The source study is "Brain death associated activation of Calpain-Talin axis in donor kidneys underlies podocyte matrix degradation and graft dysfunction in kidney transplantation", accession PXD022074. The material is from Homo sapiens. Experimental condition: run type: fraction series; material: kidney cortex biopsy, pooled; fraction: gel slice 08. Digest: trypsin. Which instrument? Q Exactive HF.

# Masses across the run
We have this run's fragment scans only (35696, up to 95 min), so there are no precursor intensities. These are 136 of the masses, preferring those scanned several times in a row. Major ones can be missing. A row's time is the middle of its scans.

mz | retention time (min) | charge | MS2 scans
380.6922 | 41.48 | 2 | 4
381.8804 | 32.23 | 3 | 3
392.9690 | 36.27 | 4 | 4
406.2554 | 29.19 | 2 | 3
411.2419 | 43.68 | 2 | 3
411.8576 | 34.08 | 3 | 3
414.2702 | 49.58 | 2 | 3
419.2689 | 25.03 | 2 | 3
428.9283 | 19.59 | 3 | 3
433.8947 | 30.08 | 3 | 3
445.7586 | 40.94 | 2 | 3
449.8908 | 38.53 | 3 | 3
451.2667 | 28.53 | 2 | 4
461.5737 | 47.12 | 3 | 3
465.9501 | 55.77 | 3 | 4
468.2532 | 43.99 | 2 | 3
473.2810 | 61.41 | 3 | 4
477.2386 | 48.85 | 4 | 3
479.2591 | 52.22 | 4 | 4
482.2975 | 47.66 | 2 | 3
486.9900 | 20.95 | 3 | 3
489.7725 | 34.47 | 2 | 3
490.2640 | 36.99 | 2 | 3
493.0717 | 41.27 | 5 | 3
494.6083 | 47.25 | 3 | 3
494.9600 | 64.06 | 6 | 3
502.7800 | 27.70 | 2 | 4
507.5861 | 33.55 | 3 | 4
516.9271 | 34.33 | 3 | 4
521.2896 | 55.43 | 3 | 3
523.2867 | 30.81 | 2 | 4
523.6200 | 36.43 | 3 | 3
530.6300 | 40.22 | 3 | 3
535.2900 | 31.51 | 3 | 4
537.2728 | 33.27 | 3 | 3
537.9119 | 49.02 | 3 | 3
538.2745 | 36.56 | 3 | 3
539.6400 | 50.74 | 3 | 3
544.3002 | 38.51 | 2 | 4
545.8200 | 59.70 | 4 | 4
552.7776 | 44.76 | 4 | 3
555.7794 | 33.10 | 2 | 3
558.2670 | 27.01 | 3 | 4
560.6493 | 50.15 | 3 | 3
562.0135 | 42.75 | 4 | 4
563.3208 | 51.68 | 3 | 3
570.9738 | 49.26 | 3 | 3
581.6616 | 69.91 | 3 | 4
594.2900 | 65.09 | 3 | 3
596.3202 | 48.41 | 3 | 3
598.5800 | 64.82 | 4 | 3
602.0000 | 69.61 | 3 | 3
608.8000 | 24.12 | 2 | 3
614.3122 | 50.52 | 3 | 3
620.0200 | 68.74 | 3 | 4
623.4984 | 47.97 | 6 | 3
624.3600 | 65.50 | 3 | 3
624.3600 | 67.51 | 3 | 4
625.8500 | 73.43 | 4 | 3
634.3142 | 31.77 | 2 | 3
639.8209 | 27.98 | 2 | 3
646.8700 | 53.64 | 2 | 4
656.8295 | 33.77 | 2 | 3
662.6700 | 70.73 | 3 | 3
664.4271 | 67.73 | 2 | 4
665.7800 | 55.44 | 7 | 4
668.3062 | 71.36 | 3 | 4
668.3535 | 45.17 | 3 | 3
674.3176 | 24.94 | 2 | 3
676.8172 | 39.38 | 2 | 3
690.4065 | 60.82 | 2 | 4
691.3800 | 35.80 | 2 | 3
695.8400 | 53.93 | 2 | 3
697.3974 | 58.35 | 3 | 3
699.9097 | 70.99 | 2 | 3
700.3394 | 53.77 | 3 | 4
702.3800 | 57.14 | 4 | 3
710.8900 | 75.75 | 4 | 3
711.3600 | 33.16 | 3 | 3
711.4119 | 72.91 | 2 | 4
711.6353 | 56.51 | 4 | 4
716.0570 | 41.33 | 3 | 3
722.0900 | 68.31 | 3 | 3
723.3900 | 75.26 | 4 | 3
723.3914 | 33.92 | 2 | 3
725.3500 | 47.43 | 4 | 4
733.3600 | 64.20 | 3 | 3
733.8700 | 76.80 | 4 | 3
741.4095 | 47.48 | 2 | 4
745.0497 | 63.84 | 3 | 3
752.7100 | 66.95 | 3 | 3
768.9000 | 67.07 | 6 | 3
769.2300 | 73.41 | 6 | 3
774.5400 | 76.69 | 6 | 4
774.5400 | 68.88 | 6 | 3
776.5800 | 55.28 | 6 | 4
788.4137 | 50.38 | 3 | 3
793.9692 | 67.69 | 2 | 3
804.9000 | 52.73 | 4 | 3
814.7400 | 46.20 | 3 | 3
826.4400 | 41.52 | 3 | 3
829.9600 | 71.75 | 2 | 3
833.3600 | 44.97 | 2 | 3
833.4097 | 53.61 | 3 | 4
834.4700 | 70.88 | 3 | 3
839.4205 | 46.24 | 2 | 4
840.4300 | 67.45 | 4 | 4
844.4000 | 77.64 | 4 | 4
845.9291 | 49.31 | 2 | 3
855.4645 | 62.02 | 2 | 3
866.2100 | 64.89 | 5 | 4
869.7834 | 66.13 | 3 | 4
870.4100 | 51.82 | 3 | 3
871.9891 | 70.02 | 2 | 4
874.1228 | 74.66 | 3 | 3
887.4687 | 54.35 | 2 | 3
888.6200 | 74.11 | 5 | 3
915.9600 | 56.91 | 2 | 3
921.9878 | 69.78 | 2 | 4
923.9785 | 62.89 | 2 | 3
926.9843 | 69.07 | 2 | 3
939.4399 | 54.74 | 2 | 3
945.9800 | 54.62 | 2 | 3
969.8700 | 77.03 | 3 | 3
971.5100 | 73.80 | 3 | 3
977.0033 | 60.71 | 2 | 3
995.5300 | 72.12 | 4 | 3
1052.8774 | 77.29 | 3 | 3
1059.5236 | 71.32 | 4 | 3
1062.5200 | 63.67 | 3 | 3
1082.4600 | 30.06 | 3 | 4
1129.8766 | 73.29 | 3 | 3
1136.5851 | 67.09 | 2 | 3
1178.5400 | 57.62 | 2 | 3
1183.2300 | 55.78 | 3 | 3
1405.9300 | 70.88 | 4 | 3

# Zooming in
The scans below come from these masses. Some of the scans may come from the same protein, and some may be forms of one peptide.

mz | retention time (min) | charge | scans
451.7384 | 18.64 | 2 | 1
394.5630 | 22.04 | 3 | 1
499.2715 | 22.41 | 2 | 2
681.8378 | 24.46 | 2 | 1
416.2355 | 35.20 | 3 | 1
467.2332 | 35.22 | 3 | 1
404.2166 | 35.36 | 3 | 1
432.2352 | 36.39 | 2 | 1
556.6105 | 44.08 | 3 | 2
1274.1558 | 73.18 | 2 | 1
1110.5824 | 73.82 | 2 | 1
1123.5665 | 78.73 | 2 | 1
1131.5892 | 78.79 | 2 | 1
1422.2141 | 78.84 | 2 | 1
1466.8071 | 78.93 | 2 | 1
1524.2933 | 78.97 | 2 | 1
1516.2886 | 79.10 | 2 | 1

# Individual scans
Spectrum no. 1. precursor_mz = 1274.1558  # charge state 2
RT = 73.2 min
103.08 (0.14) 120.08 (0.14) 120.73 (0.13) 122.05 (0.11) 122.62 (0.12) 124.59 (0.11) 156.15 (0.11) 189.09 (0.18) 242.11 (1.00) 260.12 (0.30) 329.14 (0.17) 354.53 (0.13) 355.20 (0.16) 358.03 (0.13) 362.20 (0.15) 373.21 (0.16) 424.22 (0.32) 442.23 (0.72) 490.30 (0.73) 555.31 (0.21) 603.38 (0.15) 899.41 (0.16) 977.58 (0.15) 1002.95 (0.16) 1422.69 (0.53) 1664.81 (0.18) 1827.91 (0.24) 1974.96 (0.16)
Explained peaks: 362.20 -> y3, 490.30 -> y4, 603.38 -> y5, 977.58 -> y8, 1827.91 -> y15, 1974.96 -> y16, 189.09 -> b2, 260.12 -> b3, 373.21 -> b4, 242.11 -> b3-H2O, 355.20 -> b4-H2O, 442.23 -> b5-H2O, 555.31 -> b6-H2O, 120.08 -> Imm-F
Proposed sequence: STAISLFYELSENDLNFIKQSK - 90%
Protein: Elongation factor 2 (EEF2, P13639)

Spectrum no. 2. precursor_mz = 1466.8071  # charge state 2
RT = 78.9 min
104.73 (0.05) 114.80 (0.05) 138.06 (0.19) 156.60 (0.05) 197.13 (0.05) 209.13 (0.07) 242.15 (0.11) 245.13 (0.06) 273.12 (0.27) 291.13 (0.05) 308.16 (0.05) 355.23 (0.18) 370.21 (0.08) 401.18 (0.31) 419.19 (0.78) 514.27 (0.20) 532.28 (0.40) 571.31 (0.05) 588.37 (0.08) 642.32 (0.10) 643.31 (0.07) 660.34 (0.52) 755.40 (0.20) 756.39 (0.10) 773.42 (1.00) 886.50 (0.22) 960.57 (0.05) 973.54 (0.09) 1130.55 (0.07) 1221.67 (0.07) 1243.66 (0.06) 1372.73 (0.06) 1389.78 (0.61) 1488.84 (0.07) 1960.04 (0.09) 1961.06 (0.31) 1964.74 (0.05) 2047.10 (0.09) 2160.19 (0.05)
Explained peaks: 588.37 -> y5, 960.57 -> y9, 1221.67 -> y11, 1389.78 -> y13, 1488.84 -> y14, 1960.04 -> y19, 2047.10 -> y20, 2160.19 -> y21, 291.13 -> b2, 419.19 -> b3, 532.28 -> b4, 660.34 -> b5, 773.42 -> b6, 886.50 -> b7, 973.54 -> b8, 1372.73 -> y13-NH3, 273.12 -> b2-H2O, 401.18 -> b3-H2O, 514.27 -> b4-H2O, 642.32 -> b5-H2O, 643.31 -> b5-NH3, 755.40 -> b6-H2O, 756.39 -> b6-NH3, 197.13 -> internal VP, 242.15 -> internal QL, 355.23 -> internal LQL, 370.21 -> internal QLQ
Proposed sequence: [+42.0106]-TFQLQLLSPSSSIVPAFNTGTITQVIK - 40%; alternatively something else - 60%
Protein: AP-1 complex subunit gamma-1 (AP1G1, O43747), if the peptide is right

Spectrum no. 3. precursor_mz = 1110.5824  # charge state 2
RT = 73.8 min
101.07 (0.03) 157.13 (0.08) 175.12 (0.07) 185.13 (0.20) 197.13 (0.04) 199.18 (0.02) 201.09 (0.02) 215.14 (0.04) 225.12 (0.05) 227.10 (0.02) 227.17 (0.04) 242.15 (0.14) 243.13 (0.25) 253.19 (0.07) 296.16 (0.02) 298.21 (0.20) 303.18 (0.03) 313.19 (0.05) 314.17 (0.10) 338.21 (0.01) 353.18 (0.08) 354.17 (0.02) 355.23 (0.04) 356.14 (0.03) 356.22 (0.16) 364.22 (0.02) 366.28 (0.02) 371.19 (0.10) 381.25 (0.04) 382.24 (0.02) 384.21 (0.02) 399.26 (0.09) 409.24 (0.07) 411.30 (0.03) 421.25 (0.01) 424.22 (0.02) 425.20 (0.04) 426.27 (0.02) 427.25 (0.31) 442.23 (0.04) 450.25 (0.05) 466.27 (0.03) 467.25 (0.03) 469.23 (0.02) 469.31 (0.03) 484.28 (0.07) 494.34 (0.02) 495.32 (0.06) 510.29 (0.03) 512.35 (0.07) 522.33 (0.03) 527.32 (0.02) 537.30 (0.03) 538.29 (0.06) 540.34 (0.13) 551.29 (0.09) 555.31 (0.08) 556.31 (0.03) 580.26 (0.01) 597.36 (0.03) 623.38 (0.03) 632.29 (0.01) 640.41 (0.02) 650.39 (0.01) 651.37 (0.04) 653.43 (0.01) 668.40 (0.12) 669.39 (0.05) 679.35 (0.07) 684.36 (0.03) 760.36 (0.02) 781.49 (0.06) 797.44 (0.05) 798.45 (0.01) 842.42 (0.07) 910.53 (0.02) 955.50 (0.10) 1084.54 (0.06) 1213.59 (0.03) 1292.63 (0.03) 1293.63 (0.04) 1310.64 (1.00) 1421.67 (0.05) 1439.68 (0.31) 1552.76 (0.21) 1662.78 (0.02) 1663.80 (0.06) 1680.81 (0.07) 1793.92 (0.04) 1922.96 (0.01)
Explained peaks: 175.12 -> y1, 303.18 -> y2, 450.25 -> y3, 551.29 -> y4, 679.35 -> y5, 842.42 -> y6, 955.50 -> y7, 1084.54 -> y8, 1213.59 -> y9, 1310.64 -> y10, 1439.68 -> y11, 1552.76 -> y12, 1680.81 -> y13, 1793.92 -> y14, 1922.96 -> y15, 185.13 -> b2, 298.21 -> b3, 427.25 -> b4, 540.34 -> b5, 668.40 -> b6, 781.49 -> b7, 1292.63 -> y10-H2O, 1421.67 -> y11-H2O, 1663.80 -> y13-NH3, 409.24 -> b4-H2O, 522.33 -> b5-H2O, 651.37 -> b6-NH3, 157.13 -> a2, 399.26 -> a4, 512.35 -> a5, 199.18 -> internal LL-CO, 215.14 -> internal LE-CO, 225.12 -> internal LE-H2O, 227.10 -> internal EP, 227.17 -> internal LL, 242.15 -> internal LQ, 243.13 -> internal LE, 338.21 -> internal LLE-H2O, 353.18 -> internal ELQ-H2O, 355.23 -> internal LQL, 356.14 -> internal EPE, 356.22 -> internal LLE, 371.19 -> internal ELQ, 469.23 -> internal LEPE, 469.31 -> internal LLEL, 484.28 -> internal LELQ, 632.29 -> internal PEELY, 760.36 -> internal PEELYQ, 101.07 -> Imm-Q, 1293.63 -> y10-H2O isotope
Proposed sequence: ALLELQLEPEELYQTFQR - 99%
Protein: Elongation factor 2 (EEF2, P13639)

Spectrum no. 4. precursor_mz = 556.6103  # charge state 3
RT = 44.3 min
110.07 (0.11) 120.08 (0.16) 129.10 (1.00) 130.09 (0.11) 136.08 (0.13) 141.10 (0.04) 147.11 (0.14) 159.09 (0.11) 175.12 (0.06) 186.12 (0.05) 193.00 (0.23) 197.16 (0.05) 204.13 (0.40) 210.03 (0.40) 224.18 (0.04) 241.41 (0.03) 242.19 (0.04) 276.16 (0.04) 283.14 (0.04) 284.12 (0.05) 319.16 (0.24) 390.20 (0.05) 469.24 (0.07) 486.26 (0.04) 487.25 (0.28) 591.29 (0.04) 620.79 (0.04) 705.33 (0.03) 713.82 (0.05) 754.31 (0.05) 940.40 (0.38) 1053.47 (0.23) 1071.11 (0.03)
Explained peaks: 147.11 -> y1, 204.13 -> y2, 319.16 -> y3, 390.20 -> y4, 487.25 -> y5, 620.79 -> y11++, 713.82 -> y12++, 242.19 -> b2, 591.29 -> b9++, 129.10 -> y1-H2O, 130.09 -> y1-NH3, 186.12 -> y2-H2O, 224.18 -> b2-H2O, 284.12 -> internal DPA, 120.08 -> Imm-F, 136.08 -> Imm-Y, 159.09 -> Imm-W
Proposed sequence: KLWGDRYFDPAN[+0.9840]GK - 99%
Protein: Elongation factor 2 (EEF2, P13639)

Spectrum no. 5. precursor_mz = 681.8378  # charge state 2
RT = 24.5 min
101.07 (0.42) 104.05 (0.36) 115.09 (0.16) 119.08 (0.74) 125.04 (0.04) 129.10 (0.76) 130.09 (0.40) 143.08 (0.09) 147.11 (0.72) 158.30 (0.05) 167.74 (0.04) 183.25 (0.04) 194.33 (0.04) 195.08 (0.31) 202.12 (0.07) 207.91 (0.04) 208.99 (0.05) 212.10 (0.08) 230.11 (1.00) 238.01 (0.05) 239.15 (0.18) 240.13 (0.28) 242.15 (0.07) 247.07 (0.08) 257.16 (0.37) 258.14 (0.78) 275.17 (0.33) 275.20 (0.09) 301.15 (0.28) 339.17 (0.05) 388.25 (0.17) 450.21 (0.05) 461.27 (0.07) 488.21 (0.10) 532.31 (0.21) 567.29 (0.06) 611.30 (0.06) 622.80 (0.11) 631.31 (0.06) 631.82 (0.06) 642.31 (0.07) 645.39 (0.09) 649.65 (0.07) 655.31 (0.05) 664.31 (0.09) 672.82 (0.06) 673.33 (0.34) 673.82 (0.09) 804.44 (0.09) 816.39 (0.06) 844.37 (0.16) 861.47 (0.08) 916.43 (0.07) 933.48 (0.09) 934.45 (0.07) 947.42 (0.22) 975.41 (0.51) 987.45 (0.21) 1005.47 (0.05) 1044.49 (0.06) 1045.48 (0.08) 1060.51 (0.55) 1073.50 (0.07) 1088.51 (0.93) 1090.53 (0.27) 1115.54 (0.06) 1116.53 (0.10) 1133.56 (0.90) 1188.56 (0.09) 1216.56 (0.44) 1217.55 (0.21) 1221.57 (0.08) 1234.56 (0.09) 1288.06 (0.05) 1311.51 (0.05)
Explained peaks: 147.11 -> y1, 275.17 -> y2, 388.25 -> y3, 804.44 -> y6, 933.48 -> y7, 1133.56 -> y9, 567.29 -> y9++, 631.31 -> y10++, 230.11 -> b2, 301.15 -> b3, 844.37 -> b7, 975.41 -> b8, 488.21 -> b8++, 1088.51 -> b9, 1216.56 -> b10, 129.10 -> y1-H2O, 130.09 -> y1-NH3, 257.16 -> y2-H2O, 258.14 -> y2-NH3, 1044.49 -> y8-H2O, 1045.48 -> y8-NH3, 1115.54 -> y9-H2O, 1116.53 -> y9-NH3, 622.80 -> y10-NH3++, 212.10 -> b2-H2O, 202.12 -> a2, 816.39 -> a7, 947.42 -> a8, 1060.51 -> a9, 1188.56 -> a10, 672.82 -> precursor-H2O++, 673.33 -> precursor-NH3++, 242.15 -> internal IQ, 101.07 -> Imm-Q, 104.05 -> Imm-M, 631.82 -> y10++ isotope
Proposed sequence: TQAEEREMIQK - 99%
Protein: AP-1 complex subunit gamma-1 (AP1G1, O43747)
Another precursor seems to contribute: AAMDNSEIAGEKK (2+, m/z 682.33): 143.08 -> b2, 275.20 -> y2, 461.27 -> y4, 532.31 -> y5, 645.39 -> y6, 861.47 -> y8, 1090.53 -> y10, 1217.55 -> b12, 1221.57 -> y11

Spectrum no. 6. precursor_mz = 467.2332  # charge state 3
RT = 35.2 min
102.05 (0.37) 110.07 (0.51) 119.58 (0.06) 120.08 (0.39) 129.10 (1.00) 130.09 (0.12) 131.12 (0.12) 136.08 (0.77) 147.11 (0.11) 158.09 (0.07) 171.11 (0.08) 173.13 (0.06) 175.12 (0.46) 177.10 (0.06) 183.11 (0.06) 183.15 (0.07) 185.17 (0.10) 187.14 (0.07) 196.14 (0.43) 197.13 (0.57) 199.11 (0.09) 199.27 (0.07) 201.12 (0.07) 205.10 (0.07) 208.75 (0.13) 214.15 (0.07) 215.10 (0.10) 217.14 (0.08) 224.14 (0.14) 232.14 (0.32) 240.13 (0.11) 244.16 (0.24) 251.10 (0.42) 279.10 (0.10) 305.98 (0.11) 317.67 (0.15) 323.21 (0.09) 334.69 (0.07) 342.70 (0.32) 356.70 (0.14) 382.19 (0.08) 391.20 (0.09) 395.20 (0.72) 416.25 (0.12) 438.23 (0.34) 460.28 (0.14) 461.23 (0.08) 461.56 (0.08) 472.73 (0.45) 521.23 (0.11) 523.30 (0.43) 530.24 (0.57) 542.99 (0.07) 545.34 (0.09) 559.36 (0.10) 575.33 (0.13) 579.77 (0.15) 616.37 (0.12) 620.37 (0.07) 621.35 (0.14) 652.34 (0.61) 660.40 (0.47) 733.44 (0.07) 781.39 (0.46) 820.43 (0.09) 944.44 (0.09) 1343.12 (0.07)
Explained peaks: 175.12 -> y1, 232.14 -> y2, 395.20 -> y3, 523.30 -> y4, 652.34 -> y5, 781.39 -> y6, 391.20 -> y6++, 944.44 -> y7, 472.73 -> y7++, 530.24 -> y8++, 579.77 -> y9++, 158.09 -> y1-NH3, 317.67 -> y5-H2O++, 382.19 -> y6-H2O++, 521.23 -> y8-H2O++, 224.14 -> b2-H2O, 323.21 -> b3-H2O, 438.23 -> b4-H2O, 214.15 -> a2, 461.23 -> precursor-H2O+++, 461.56 -> precursor-NH3+++, 215.10 -> internal VD, 251.10 -> internal DY-CO, 279.10 -> internal DY, 102.05 -> Imm-E, 136.08 -> Imm-Y
Proposed sequence: QLVDYEEKYGR - 99%
Protein: Vacuolar protein sorting-associated protein 53 homolog (VPS53, Q5VIR6)

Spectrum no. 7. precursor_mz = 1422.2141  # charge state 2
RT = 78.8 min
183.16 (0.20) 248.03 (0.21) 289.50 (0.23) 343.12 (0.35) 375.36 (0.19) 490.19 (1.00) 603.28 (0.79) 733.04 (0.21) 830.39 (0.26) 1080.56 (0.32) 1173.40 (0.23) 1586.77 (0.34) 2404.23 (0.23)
Explained peaks: 1080.56 -> y10, 343.12 -> b4, 490.19 -> b5, 603.28 -> b6, 830.39 -> b8
Proposed sequence: [+42.0106]-DGAGFLINLIDSPGHVDFSSEVTAALR - 40%; alternatively something else - 60%
Protein: Elongation factor 2 (EEF2, P13639), if the peptide is right

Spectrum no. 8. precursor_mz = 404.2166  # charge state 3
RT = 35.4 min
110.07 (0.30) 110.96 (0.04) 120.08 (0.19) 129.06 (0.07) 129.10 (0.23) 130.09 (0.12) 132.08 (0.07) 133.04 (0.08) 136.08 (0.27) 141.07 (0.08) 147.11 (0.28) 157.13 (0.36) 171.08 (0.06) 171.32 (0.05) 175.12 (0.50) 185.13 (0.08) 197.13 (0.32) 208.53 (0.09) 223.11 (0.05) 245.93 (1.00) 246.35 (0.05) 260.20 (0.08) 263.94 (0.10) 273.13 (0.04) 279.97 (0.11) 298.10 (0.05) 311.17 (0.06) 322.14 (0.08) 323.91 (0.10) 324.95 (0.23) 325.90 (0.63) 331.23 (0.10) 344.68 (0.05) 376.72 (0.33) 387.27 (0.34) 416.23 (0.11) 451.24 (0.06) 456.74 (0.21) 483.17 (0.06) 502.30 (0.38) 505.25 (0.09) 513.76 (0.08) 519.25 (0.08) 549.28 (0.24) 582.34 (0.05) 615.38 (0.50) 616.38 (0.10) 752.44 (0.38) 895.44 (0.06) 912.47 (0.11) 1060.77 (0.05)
Explained peaks: 175.12 -> y1, 387.27 -> y3, 502.30 -> y4, 615.38 -> y5, 752.44 -> y6, 376.72 -> y6++, 912.47 -> y7, 456.74 -> y7++, 513.76 -> y8++, 549.28 -> y9++, 185.13 -> b2, 895.44 -> y7-NH3, 505.25 -> y8-NH3++, 157.13 -> a2, 298.10 -> internal C[+57.0215]H, 483.17 -> internal ANC[+57.0215]H, 110.07 -> Imm-H, 133.04 -> Imm-C(cam)
Proposed sequence: LANC[+57.0215]HLDLVR - 99%
Protein: F-BAR domain only protein 2 (FCHO2, Q0JRZ9)

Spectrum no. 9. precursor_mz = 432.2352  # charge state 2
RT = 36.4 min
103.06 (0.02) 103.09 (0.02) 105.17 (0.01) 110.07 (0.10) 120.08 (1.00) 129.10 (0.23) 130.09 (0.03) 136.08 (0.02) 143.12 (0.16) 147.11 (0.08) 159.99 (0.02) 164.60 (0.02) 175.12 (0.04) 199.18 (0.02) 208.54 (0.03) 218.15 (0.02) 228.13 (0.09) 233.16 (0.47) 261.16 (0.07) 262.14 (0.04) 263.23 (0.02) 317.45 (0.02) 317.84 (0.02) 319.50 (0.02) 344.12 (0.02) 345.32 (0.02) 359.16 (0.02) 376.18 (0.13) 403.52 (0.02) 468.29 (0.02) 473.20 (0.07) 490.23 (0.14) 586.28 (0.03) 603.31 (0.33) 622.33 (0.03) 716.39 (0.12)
Explained peaks: 147.11 -> y1, 262.14 -> y2, 376.18 -> y3, 490.23 -> y4, 603.31 -> y5, 716.39 -> y6, 261.16 -> b2, 129.10 -> y1-H2O, 130.09 -> y1-NH3, 359.16 -> y3-NH3, 473.20 -> y4-NH3, 586.28 -> y5-NH3, 233.16 -> a2, 228.13 -> internal LN, 344.12 -> internal NND, 120.08 -> Imm-F
Proposed sequence: FLLNNDK - 99%
Protein: AP-1 complex subunit gamma-1 (AP1G1, O43747)

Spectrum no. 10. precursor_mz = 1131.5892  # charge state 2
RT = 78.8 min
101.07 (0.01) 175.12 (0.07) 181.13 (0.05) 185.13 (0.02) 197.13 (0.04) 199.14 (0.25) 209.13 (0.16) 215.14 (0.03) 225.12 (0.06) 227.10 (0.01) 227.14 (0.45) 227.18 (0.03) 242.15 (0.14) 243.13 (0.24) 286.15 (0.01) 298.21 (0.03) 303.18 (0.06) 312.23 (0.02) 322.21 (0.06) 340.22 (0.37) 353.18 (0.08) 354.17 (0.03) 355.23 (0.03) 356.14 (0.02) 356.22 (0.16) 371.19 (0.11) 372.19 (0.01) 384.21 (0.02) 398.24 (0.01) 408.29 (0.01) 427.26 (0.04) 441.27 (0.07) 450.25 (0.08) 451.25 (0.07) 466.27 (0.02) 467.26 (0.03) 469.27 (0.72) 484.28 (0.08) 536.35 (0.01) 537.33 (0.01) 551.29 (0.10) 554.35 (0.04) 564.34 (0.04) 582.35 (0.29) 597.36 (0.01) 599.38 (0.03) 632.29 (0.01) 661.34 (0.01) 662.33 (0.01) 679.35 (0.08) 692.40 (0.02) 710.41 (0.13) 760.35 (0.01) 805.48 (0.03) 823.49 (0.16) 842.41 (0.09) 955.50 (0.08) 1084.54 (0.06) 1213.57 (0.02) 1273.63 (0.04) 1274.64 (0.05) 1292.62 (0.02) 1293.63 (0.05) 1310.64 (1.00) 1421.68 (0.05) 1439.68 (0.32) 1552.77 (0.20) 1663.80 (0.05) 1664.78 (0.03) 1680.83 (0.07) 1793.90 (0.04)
Compared with scan 3, this peptide measures about 42.01 Da heavier. Recurring here: that scan's y6, y7, y8, y10, y11, y12, y13 and y14. Shifted by that mass: scan 3's b2 to 227.14, b3 to 340.22, b4 to 469.27, b5 to 582.35, b6 to 710.41.
Explained peaks: 175.12 -> y1, 303.18 -> y2, 450.25 -> y3, 551.29 -> y4, 679.35 -> y5, 842.41 -> y6, 955.50 -> y7, 1084.54 -> y8, 1310.64 -> y10, 1439.68 -> y11, 1552.77 -> y12, 1680.83 -> y13, 1793.90 -> y14, 227.14 -> b2, 340.22 -> b3, 469.27 -> b4, 582.35 -> b5, 710.41 -> b6, 823.49 -> b7, 286.15 -> y2-NH3, 661.34 -> y5-H2O, 662.33 -> y5-NH3, 1292.62 -> y10-H2O, 1421.68 -> y11-H2O, 1663.80 -> y13-NH3, 209.13 -> b2-H2O, 322.21 -> b3-H2O, 451.25 -> b4-H2O, 564.34 -> b5-H2O, 692.40 -> b6-H2O, 805.48 -> b7-H2O, 199.14 -> a2, 312.23 -> a3, 441.27 -> a4, 554.35 -> a5, 215.14 -> internal LE-CO, 225.12 -> internal LE-H2O, 227.10 -> internal EP, 227.18 -> internal LL, 242.15 -> internal LQ, 243.13 -> internal LE, 353.18 -> internal ELQ-H2O, 355.23 -> internal LQL, 356.14 -> internal EPE, 356.22 -> internal LLE, 371.19 -> internal ELQ, 484.28 -> internal LELQ, 760.35 -> internal PEELYQ, 101.07 -> Imm-Q
Proposed sequence: [+42.0106]-ALLELQLEPEELYQTFQR - 85%; alternatively something else - 15%
Protein: Elongation factor 2 (EEF2, P13639)

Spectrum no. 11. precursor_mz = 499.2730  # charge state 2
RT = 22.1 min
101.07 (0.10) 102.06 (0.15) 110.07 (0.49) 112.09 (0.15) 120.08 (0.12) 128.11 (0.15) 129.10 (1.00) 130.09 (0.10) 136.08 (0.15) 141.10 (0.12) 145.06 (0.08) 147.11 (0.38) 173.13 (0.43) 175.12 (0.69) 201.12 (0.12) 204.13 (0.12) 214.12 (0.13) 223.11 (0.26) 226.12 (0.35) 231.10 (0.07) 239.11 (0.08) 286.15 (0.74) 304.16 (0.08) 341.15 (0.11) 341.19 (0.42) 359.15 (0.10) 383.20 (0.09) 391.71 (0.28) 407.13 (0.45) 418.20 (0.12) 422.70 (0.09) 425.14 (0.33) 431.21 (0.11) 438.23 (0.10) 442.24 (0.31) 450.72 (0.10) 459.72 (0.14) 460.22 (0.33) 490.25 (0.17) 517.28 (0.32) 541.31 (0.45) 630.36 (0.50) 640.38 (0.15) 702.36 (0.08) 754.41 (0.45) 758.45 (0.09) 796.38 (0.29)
Explained peaks: 147.11 -> y1, 204.13 -> y2, 341.19 -> y3, 442.24 -> y4, 541.31 -> y5, 640.38 -> y6, 754.41 -> y7, 145.06 -> b2, 129.10 -> y1-H2O, 130.09 -> y1-NH3, 226.12 -> b3-H2O, 341.15 -> b4-NH3, 110.07 -> Imm-H
Proposed sequence: GSVNVVTHGK - 99%
Protein: Rap guanine nucleotide exchange factor 3 (RAPGEF3, O95398)

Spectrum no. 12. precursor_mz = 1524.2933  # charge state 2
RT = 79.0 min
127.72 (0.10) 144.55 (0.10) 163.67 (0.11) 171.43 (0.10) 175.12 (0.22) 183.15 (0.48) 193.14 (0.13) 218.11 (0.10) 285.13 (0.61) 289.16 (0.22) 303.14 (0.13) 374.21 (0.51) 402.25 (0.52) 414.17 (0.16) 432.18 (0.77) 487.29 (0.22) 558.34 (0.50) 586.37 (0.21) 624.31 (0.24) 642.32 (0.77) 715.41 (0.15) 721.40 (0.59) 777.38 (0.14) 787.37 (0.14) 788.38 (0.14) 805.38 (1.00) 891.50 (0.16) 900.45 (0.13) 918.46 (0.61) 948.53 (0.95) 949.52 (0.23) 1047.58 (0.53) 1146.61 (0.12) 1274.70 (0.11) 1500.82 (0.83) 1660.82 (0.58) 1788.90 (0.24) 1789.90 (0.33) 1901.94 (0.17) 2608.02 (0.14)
Explained peaks: 175.12 -> y1, 289.16 -> y2, 402.25 -> y3, 558.34 -> y5, 721.40 -> y6, 891.50 -> y8, 948.53 -> y9, 1047.58 -> y10, 1274.70 -> y12, 1500.82 -> y14, 1660.82 -> y15, 1788.90 -> y16, 303.14 -> b2, 432.18 -> b3, 642.32 -> b5, 805.38 -> b6, 918.46 -> b7, 285.13 -> b2-H2O, 414.17 -> b3-H2O, 624.31 -> b5-H2O, 787.37 -> b6-H2O, 900.45 -> b7-H2O, 777.38 -> a6, 374.21 -> internal PIY, 487.29 -> internal PIYL, 1789.90 -> y16 isotope
Proposed sequence: [+42.0106]-LM[+15.9949]EPIYLVEIQC[+57.0215]PEQVVGGIYGVLNR - 85%; alternatively something else - 15%
Protein: Elongation factor 2 (EEF2, P13639)

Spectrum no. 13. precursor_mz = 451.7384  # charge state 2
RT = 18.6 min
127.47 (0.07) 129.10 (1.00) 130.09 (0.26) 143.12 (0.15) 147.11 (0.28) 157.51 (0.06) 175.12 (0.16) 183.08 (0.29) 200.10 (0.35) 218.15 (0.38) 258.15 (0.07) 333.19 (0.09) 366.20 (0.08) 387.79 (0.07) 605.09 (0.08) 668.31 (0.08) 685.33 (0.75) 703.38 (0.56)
Explained peaks: 147.11 -> y1, 218.15 -> y2, 703.38 -> y6, 200.10 -> b2, 685.33 -> b6, 129.10 -> y1-H2O, 130.09 -> y1-NH3, 183.08 -> b2-NH3, 668.31 -> b6-NH3
Proposed sequence: AQAEREAK - 90%
Protein: Plectin (PLEC, Q15149)

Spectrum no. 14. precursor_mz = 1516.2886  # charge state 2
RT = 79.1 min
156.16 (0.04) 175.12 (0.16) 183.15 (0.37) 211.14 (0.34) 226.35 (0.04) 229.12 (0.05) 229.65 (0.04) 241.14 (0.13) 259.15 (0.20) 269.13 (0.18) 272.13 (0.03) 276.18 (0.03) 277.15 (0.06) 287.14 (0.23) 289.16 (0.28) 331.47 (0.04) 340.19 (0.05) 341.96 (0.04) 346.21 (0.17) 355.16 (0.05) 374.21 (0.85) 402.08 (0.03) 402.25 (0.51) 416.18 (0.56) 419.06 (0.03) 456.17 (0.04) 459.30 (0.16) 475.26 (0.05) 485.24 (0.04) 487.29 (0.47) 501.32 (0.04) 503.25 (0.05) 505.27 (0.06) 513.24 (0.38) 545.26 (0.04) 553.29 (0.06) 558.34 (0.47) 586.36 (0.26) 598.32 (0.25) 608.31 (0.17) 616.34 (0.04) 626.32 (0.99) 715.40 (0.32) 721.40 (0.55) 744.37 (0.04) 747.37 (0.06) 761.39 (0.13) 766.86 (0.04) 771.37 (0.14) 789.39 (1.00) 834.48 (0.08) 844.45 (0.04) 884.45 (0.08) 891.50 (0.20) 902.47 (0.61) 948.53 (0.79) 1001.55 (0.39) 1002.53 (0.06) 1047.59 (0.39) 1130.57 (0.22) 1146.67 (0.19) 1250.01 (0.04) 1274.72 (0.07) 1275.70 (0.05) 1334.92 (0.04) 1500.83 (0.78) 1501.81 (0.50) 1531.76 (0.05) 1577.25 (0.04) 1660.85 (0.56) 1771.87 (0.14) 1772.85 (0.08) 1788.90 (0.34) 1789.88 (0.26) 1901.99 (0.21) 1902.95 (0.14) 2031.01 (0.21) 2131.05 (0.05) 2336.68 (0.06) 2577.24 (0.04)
Relative to scan 12, this peptide measures about 16.01 Da lighter. Shared peaks include scan 12's y6, y8, y9, y10, y12, y14, y15 and y16. Moved by the same mass: scan 12's b3 to 416.18, b7 to 902.47.
Explained peaks: 175.12 -> y1, 289.16 -> y2, 402.25 -> y3, 501.32 -> y4, 558.34 -> y5, 721.40 -> y6, 834.48 -> y7, 891.50 -> y8, 948.53 -> y9, 1047.59 -> y10, 1146.67 -> y11, 1274.72 -> y12, 1500.83 -> y14, 1660.85 -> y15, 1788.90 -> y16, 1901.99 -> y17, 2031.01 -> y18, 287.14 -> b2, 416.18 -> b3, 513.24 -> b4, 626.32 -> b5, 789.39 -> b6, 902.47 -> b7, 1001.55 -> b8, 1130.57 -> b9, 1531.76 -> b12, 272.13 -> y2-NH3, 1771.87 -> y16-NH3, 269.13 -> b2-H2O, 608.31 -> b5-H2O, 771.37 -> b6-H2O, 884.45 -> b7-H2O, 259.15 -> a2, 598.32 -> a5, 761.39 -> a6, 183.15 -> internal PI-CO, 211.14 -> internal PI, 229.12 -> internal VE, 277.15 -> internal IY, 340.19 -> internal EPI, 355.16 -> internal PEQ, 374.21 -> internal PIY, 487.29 -> internal PIYL, 503.25 -> internal EPIY, 505.27 -> internal YLVE, 553.29 -> internal PEQVV, 586.36 -> internal PIYLV, 715.40 -> internal PIYLVE
Proposed sequence: [+26.0157]-LM[+15.9949]EPIYLVEIQC[+57.0215]PEQVVGGIYGVLNR - 90%
Protein: Elongation factor 2 (EEF2, P13639)

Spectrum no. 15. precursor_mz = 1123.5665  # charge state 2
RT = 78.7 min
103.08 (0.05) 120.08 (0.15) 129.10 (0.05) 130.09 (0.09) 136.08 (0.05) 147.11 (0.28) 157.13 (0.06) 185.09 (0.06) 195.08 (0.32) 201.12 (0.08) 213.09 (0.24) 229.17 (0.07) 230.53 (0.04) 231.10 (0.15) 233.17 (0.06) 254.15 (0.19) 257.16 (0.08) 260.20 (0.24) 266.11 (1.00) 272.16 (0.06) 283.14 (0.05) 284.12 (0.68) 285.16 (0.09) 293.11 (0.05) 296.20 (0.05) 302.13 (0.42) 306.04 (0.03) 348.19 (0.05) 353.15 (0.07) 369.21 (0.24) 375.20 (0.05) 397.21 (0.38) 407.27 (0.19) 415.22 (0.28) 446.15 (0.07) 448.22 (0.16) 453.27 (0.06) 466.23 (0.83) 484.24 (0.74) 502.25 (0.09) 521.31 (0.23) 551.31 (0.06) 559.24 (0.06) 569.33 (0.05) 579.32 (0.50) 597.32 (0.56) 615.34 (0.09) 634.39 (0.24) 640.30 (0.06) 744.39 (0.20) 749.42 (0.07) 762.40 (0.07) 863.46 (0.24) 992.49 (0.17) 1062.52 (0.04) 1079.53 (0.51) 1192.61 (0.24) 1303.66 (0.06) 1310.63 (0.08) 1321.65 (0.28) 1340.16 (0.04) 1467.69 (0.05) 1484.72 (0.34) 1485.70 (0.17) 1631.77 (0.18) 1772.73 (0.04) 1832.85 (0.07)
Explained peaks: 147.11 -> y1, 260.20 -> y2, 407.27 -> y3, 521.31 -> y4, 634.39 -> y5, 749.42 -> y6, 863.46 -> y7, 992.49 -> y8, 1079.53 -> y9, 1192.61 -> y10, 1321.65 -> y11, 1484.72 -> y12, 1631.77 -> y13, 231.10 -> b2, 302.13 -> b3, 415.22 -> b4, 502.25 -> b5, 615.34 -> b6, 762.40 -> b7, 129.10 -> y1-H2O, 130.09 -> y1-NH3, 1062.52 -> y9-NH3, 1303.66 -> y11-H2O, 1467.69 -> y12-NH3, 213.09 -> b2-H2O, 284.12 -> b3-H2O, 397.21 -> b4-H2O, 484.24 -> b5-H2O, 597.32 -> b6-H2O, 744.39 -> b7-H2O, 201.12 -> internal IS, 254.15 -> internal AIS-H2O, 272.16 -> internal AIS, 293.11 -> internal YE, 348.19 -> internal SLF, 375.20 -> internal LNF, 446.15 -> internal SEND, 120.08 -> Imm-F, 136.08 -> Imm-Y
Proposed sequence: [+42.0106]-STAISLFYELSENDLNFIK - 85%; alternatively something else - 15%
Protein: Elongation factor 2 (EEF2, P13639)

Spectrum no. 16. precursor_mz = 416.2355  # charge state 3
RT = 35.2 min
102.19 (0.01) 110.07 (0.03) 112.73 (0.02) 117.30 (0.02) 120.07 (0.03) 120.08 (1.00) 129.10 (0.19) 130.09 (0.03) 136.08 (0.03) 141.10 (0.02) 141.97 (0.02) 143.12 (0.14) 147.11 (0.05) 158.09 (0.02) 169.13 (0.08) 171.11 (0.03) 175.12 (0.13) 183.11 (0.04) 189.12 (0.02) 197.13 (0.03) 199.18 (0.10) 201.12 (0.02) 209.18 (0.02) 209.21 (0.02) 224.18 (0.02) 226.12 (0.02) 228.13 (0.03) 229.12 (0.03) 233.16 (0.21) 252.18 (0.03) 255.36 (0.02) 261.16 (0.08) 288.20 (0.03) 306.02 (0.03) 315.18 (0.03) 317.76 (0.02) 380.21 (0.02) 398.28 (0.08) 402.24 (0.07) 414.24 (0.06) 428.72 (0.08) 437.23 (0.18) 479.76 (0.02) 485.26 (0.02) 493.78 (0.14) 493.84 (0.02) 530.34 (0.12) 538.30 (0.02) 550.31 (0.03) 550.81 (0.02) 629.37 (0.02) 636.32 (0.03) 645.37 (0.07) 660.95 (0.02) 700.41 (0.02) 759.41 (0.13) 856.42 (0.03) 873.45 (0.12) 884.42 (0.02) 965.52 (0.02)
Against scan 9, this peptide measures about 383.23 Da heavier. The peaks in common include that scan's b2. Shifted by that mass: scan 9's y1 to 530.34 (y4 here), y2 to 645.37 (y5 here), y3 to 759.41 (y6 here), y4 to 873.45 (y7 here).
Explained peaks: 175.12 -> y1, 288.20 -> y2, 402.24 -> y3, 530.34 -> y4, 645.37 -> y5, 759.41 -> y6, 380.21 -> y6++, 873.45 -> y7, 437.23 -> y7++, 493.78 -> y8++, 550.31 -> y9++, 261.16 -> b2, 158.09 -> y1-NH3, 856.42 -> y7-NH3, 428.72 -> y7-NH3++, 485.26 -> y8-NH3++, 233.16 -> a2, 228.13 -> internal LN, 120.08 -> Imm-F
Proposed sequence: FLLNNDKNIR - 99%
Protein: AP-1 complex subunit gamma-1 (AP1G1, O43747)

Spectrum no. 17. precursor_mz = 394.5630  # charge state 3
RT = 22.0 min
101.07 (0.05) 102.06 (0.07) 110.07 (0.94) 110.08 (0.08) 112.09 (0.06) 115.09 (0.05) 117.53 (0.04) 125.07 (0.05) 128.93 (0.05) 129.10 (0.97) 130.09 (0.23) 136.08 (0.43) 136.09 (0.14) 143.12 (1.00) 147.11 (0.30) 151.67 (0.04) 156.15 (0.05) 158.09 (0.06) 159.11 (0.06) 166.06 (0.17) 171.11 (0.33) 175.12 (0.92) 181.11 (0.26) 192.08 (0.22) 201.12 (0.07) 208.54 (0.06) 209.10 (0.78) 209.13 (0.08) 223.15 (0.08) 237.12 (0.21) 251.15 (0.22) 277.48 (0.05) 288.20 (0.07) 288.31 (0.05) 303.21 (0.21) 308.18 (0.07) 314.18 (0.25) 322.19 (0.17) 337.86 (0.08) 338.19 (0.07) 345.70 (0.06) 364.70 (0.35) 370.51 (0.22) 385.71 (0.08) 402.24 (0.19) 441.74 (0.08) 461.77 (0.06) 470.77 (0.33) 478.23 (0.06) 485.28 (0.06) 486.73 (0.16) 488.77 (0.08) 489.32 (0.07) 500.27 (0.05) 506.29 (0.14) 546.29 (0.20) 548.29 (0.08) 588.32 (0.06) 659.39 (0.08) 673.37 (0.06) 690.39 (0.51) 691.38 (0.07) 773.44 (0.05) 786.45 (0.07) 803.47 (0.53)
Explained peaks: 175.12 -> y1, 303.21 -> y2, 489.32 -> y4, 690.39 -> y6, 345.70 -> y6++, 803.47 -> y7, 402.24 -> y7++, 470.77 -> y8++, 314.18 -> y8+++, 506.29 -> y9++, 337.86 -> y9+++, 171.11 -> b2, 158.09 -> y1-NH3, 673.37 -> y6-NH3, 786.45 -> y7-NH3, 461.77 -> y8-H2O++, 338.19 -> b7-H2O++, 143.12 -> a2, 181.11 -> internal AH-CO, 201.12 -> internal LS, 209.10 -> internal AH, 223.15 -> internal HL-CO, 251.15 -> internal HL, 322.19 -> internal AHL, 110.07 -> Imm-H, 112.09 -> Imm-R-NH3
Proposed sequence: AVAHLSNSVKR - 99%
Protein: Rap guanine nucleotide exchange factor 3 (RAPGEF3, O95398)

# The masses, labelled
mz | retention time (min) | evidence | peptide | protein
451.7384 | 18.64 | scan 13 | AQAEREAK | PLEC
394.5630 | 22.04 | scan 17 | AVAHLSNSVKR | RAPGEF3
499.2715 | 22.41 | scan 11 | GSVNVVTHGK | RAPGEF3
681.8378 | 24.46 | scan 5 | TQAEEREMIQK | AP1G1
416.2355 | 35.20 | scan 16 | FLLNNDKNIR | AP1G1
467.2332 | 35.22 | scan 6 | QLVDYEEKYGR | VPS53
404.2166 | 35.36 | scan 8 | LANC[+57.0215]HLDLVR | FCHO2
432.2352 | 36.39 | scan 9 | FLLNNDK | AP1G1
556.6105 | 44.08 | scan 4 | KLWGDRYFDPAN[+0.9840]GK | EEF2
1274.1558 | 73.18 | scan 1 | STAISLFYELSENDLNFIKQSK | EEF2
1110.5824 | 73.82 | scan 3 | ALLELQLEPEELYQTFQR | EEF2
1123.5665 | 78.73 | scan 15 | [+42.0106]-STAISLFYELSENDLNFIK | EEF2
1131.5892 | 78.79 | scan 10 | [+42.0106]-ALLELQLEPEELYQTFQR | EEF2
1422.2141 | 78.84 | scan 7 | [+42.0106]-DGAGFLINLIDSPGHVDFSSEVTAALR (only a guess) | EEF2, if the peptide is right
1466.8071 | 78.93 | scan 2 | [+42.0106]-TFQLQLLSPSSSIVPAFNTGTITQVIK (only a guess) | AP1G1, if the peptide is right
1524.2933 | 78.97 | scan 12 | [+42.0106]-LM[+15.9949]EPIYLVEIQC[+57.0215]PEQVVGGIYGVLNR | EEF2
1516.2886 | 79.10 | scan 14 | [+26.0157]-LM[+15.9949]EPIYLVEIQC[+57.0215]PEQVVGGIYGVLNR | EEF2

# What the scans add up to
- Scans 1, 3, 4, 10, 12, 14 and 15: 5 peptides of Elongation factor 2 (EEF2, P13639). These scans cover residues 72-93, 163-180, 259-272 and 740-765 of its 858 residues. Scan 7 may belong here too.
- Scans 5, 9 and 16: 3 peptides of AP-1 complex subunit gamma-1 (AP1G1, O43747). These scans cover residues 19-29 and 316-325 of its 822 residues. Scan 2 may belong here too.
- Scans 11 and 17: 2 peptides of Rap guanine nucleotide exchange factor 3 (RAPGEF3, O95398). These scans cover residues 245-255 and 289-298 of its 923 residues.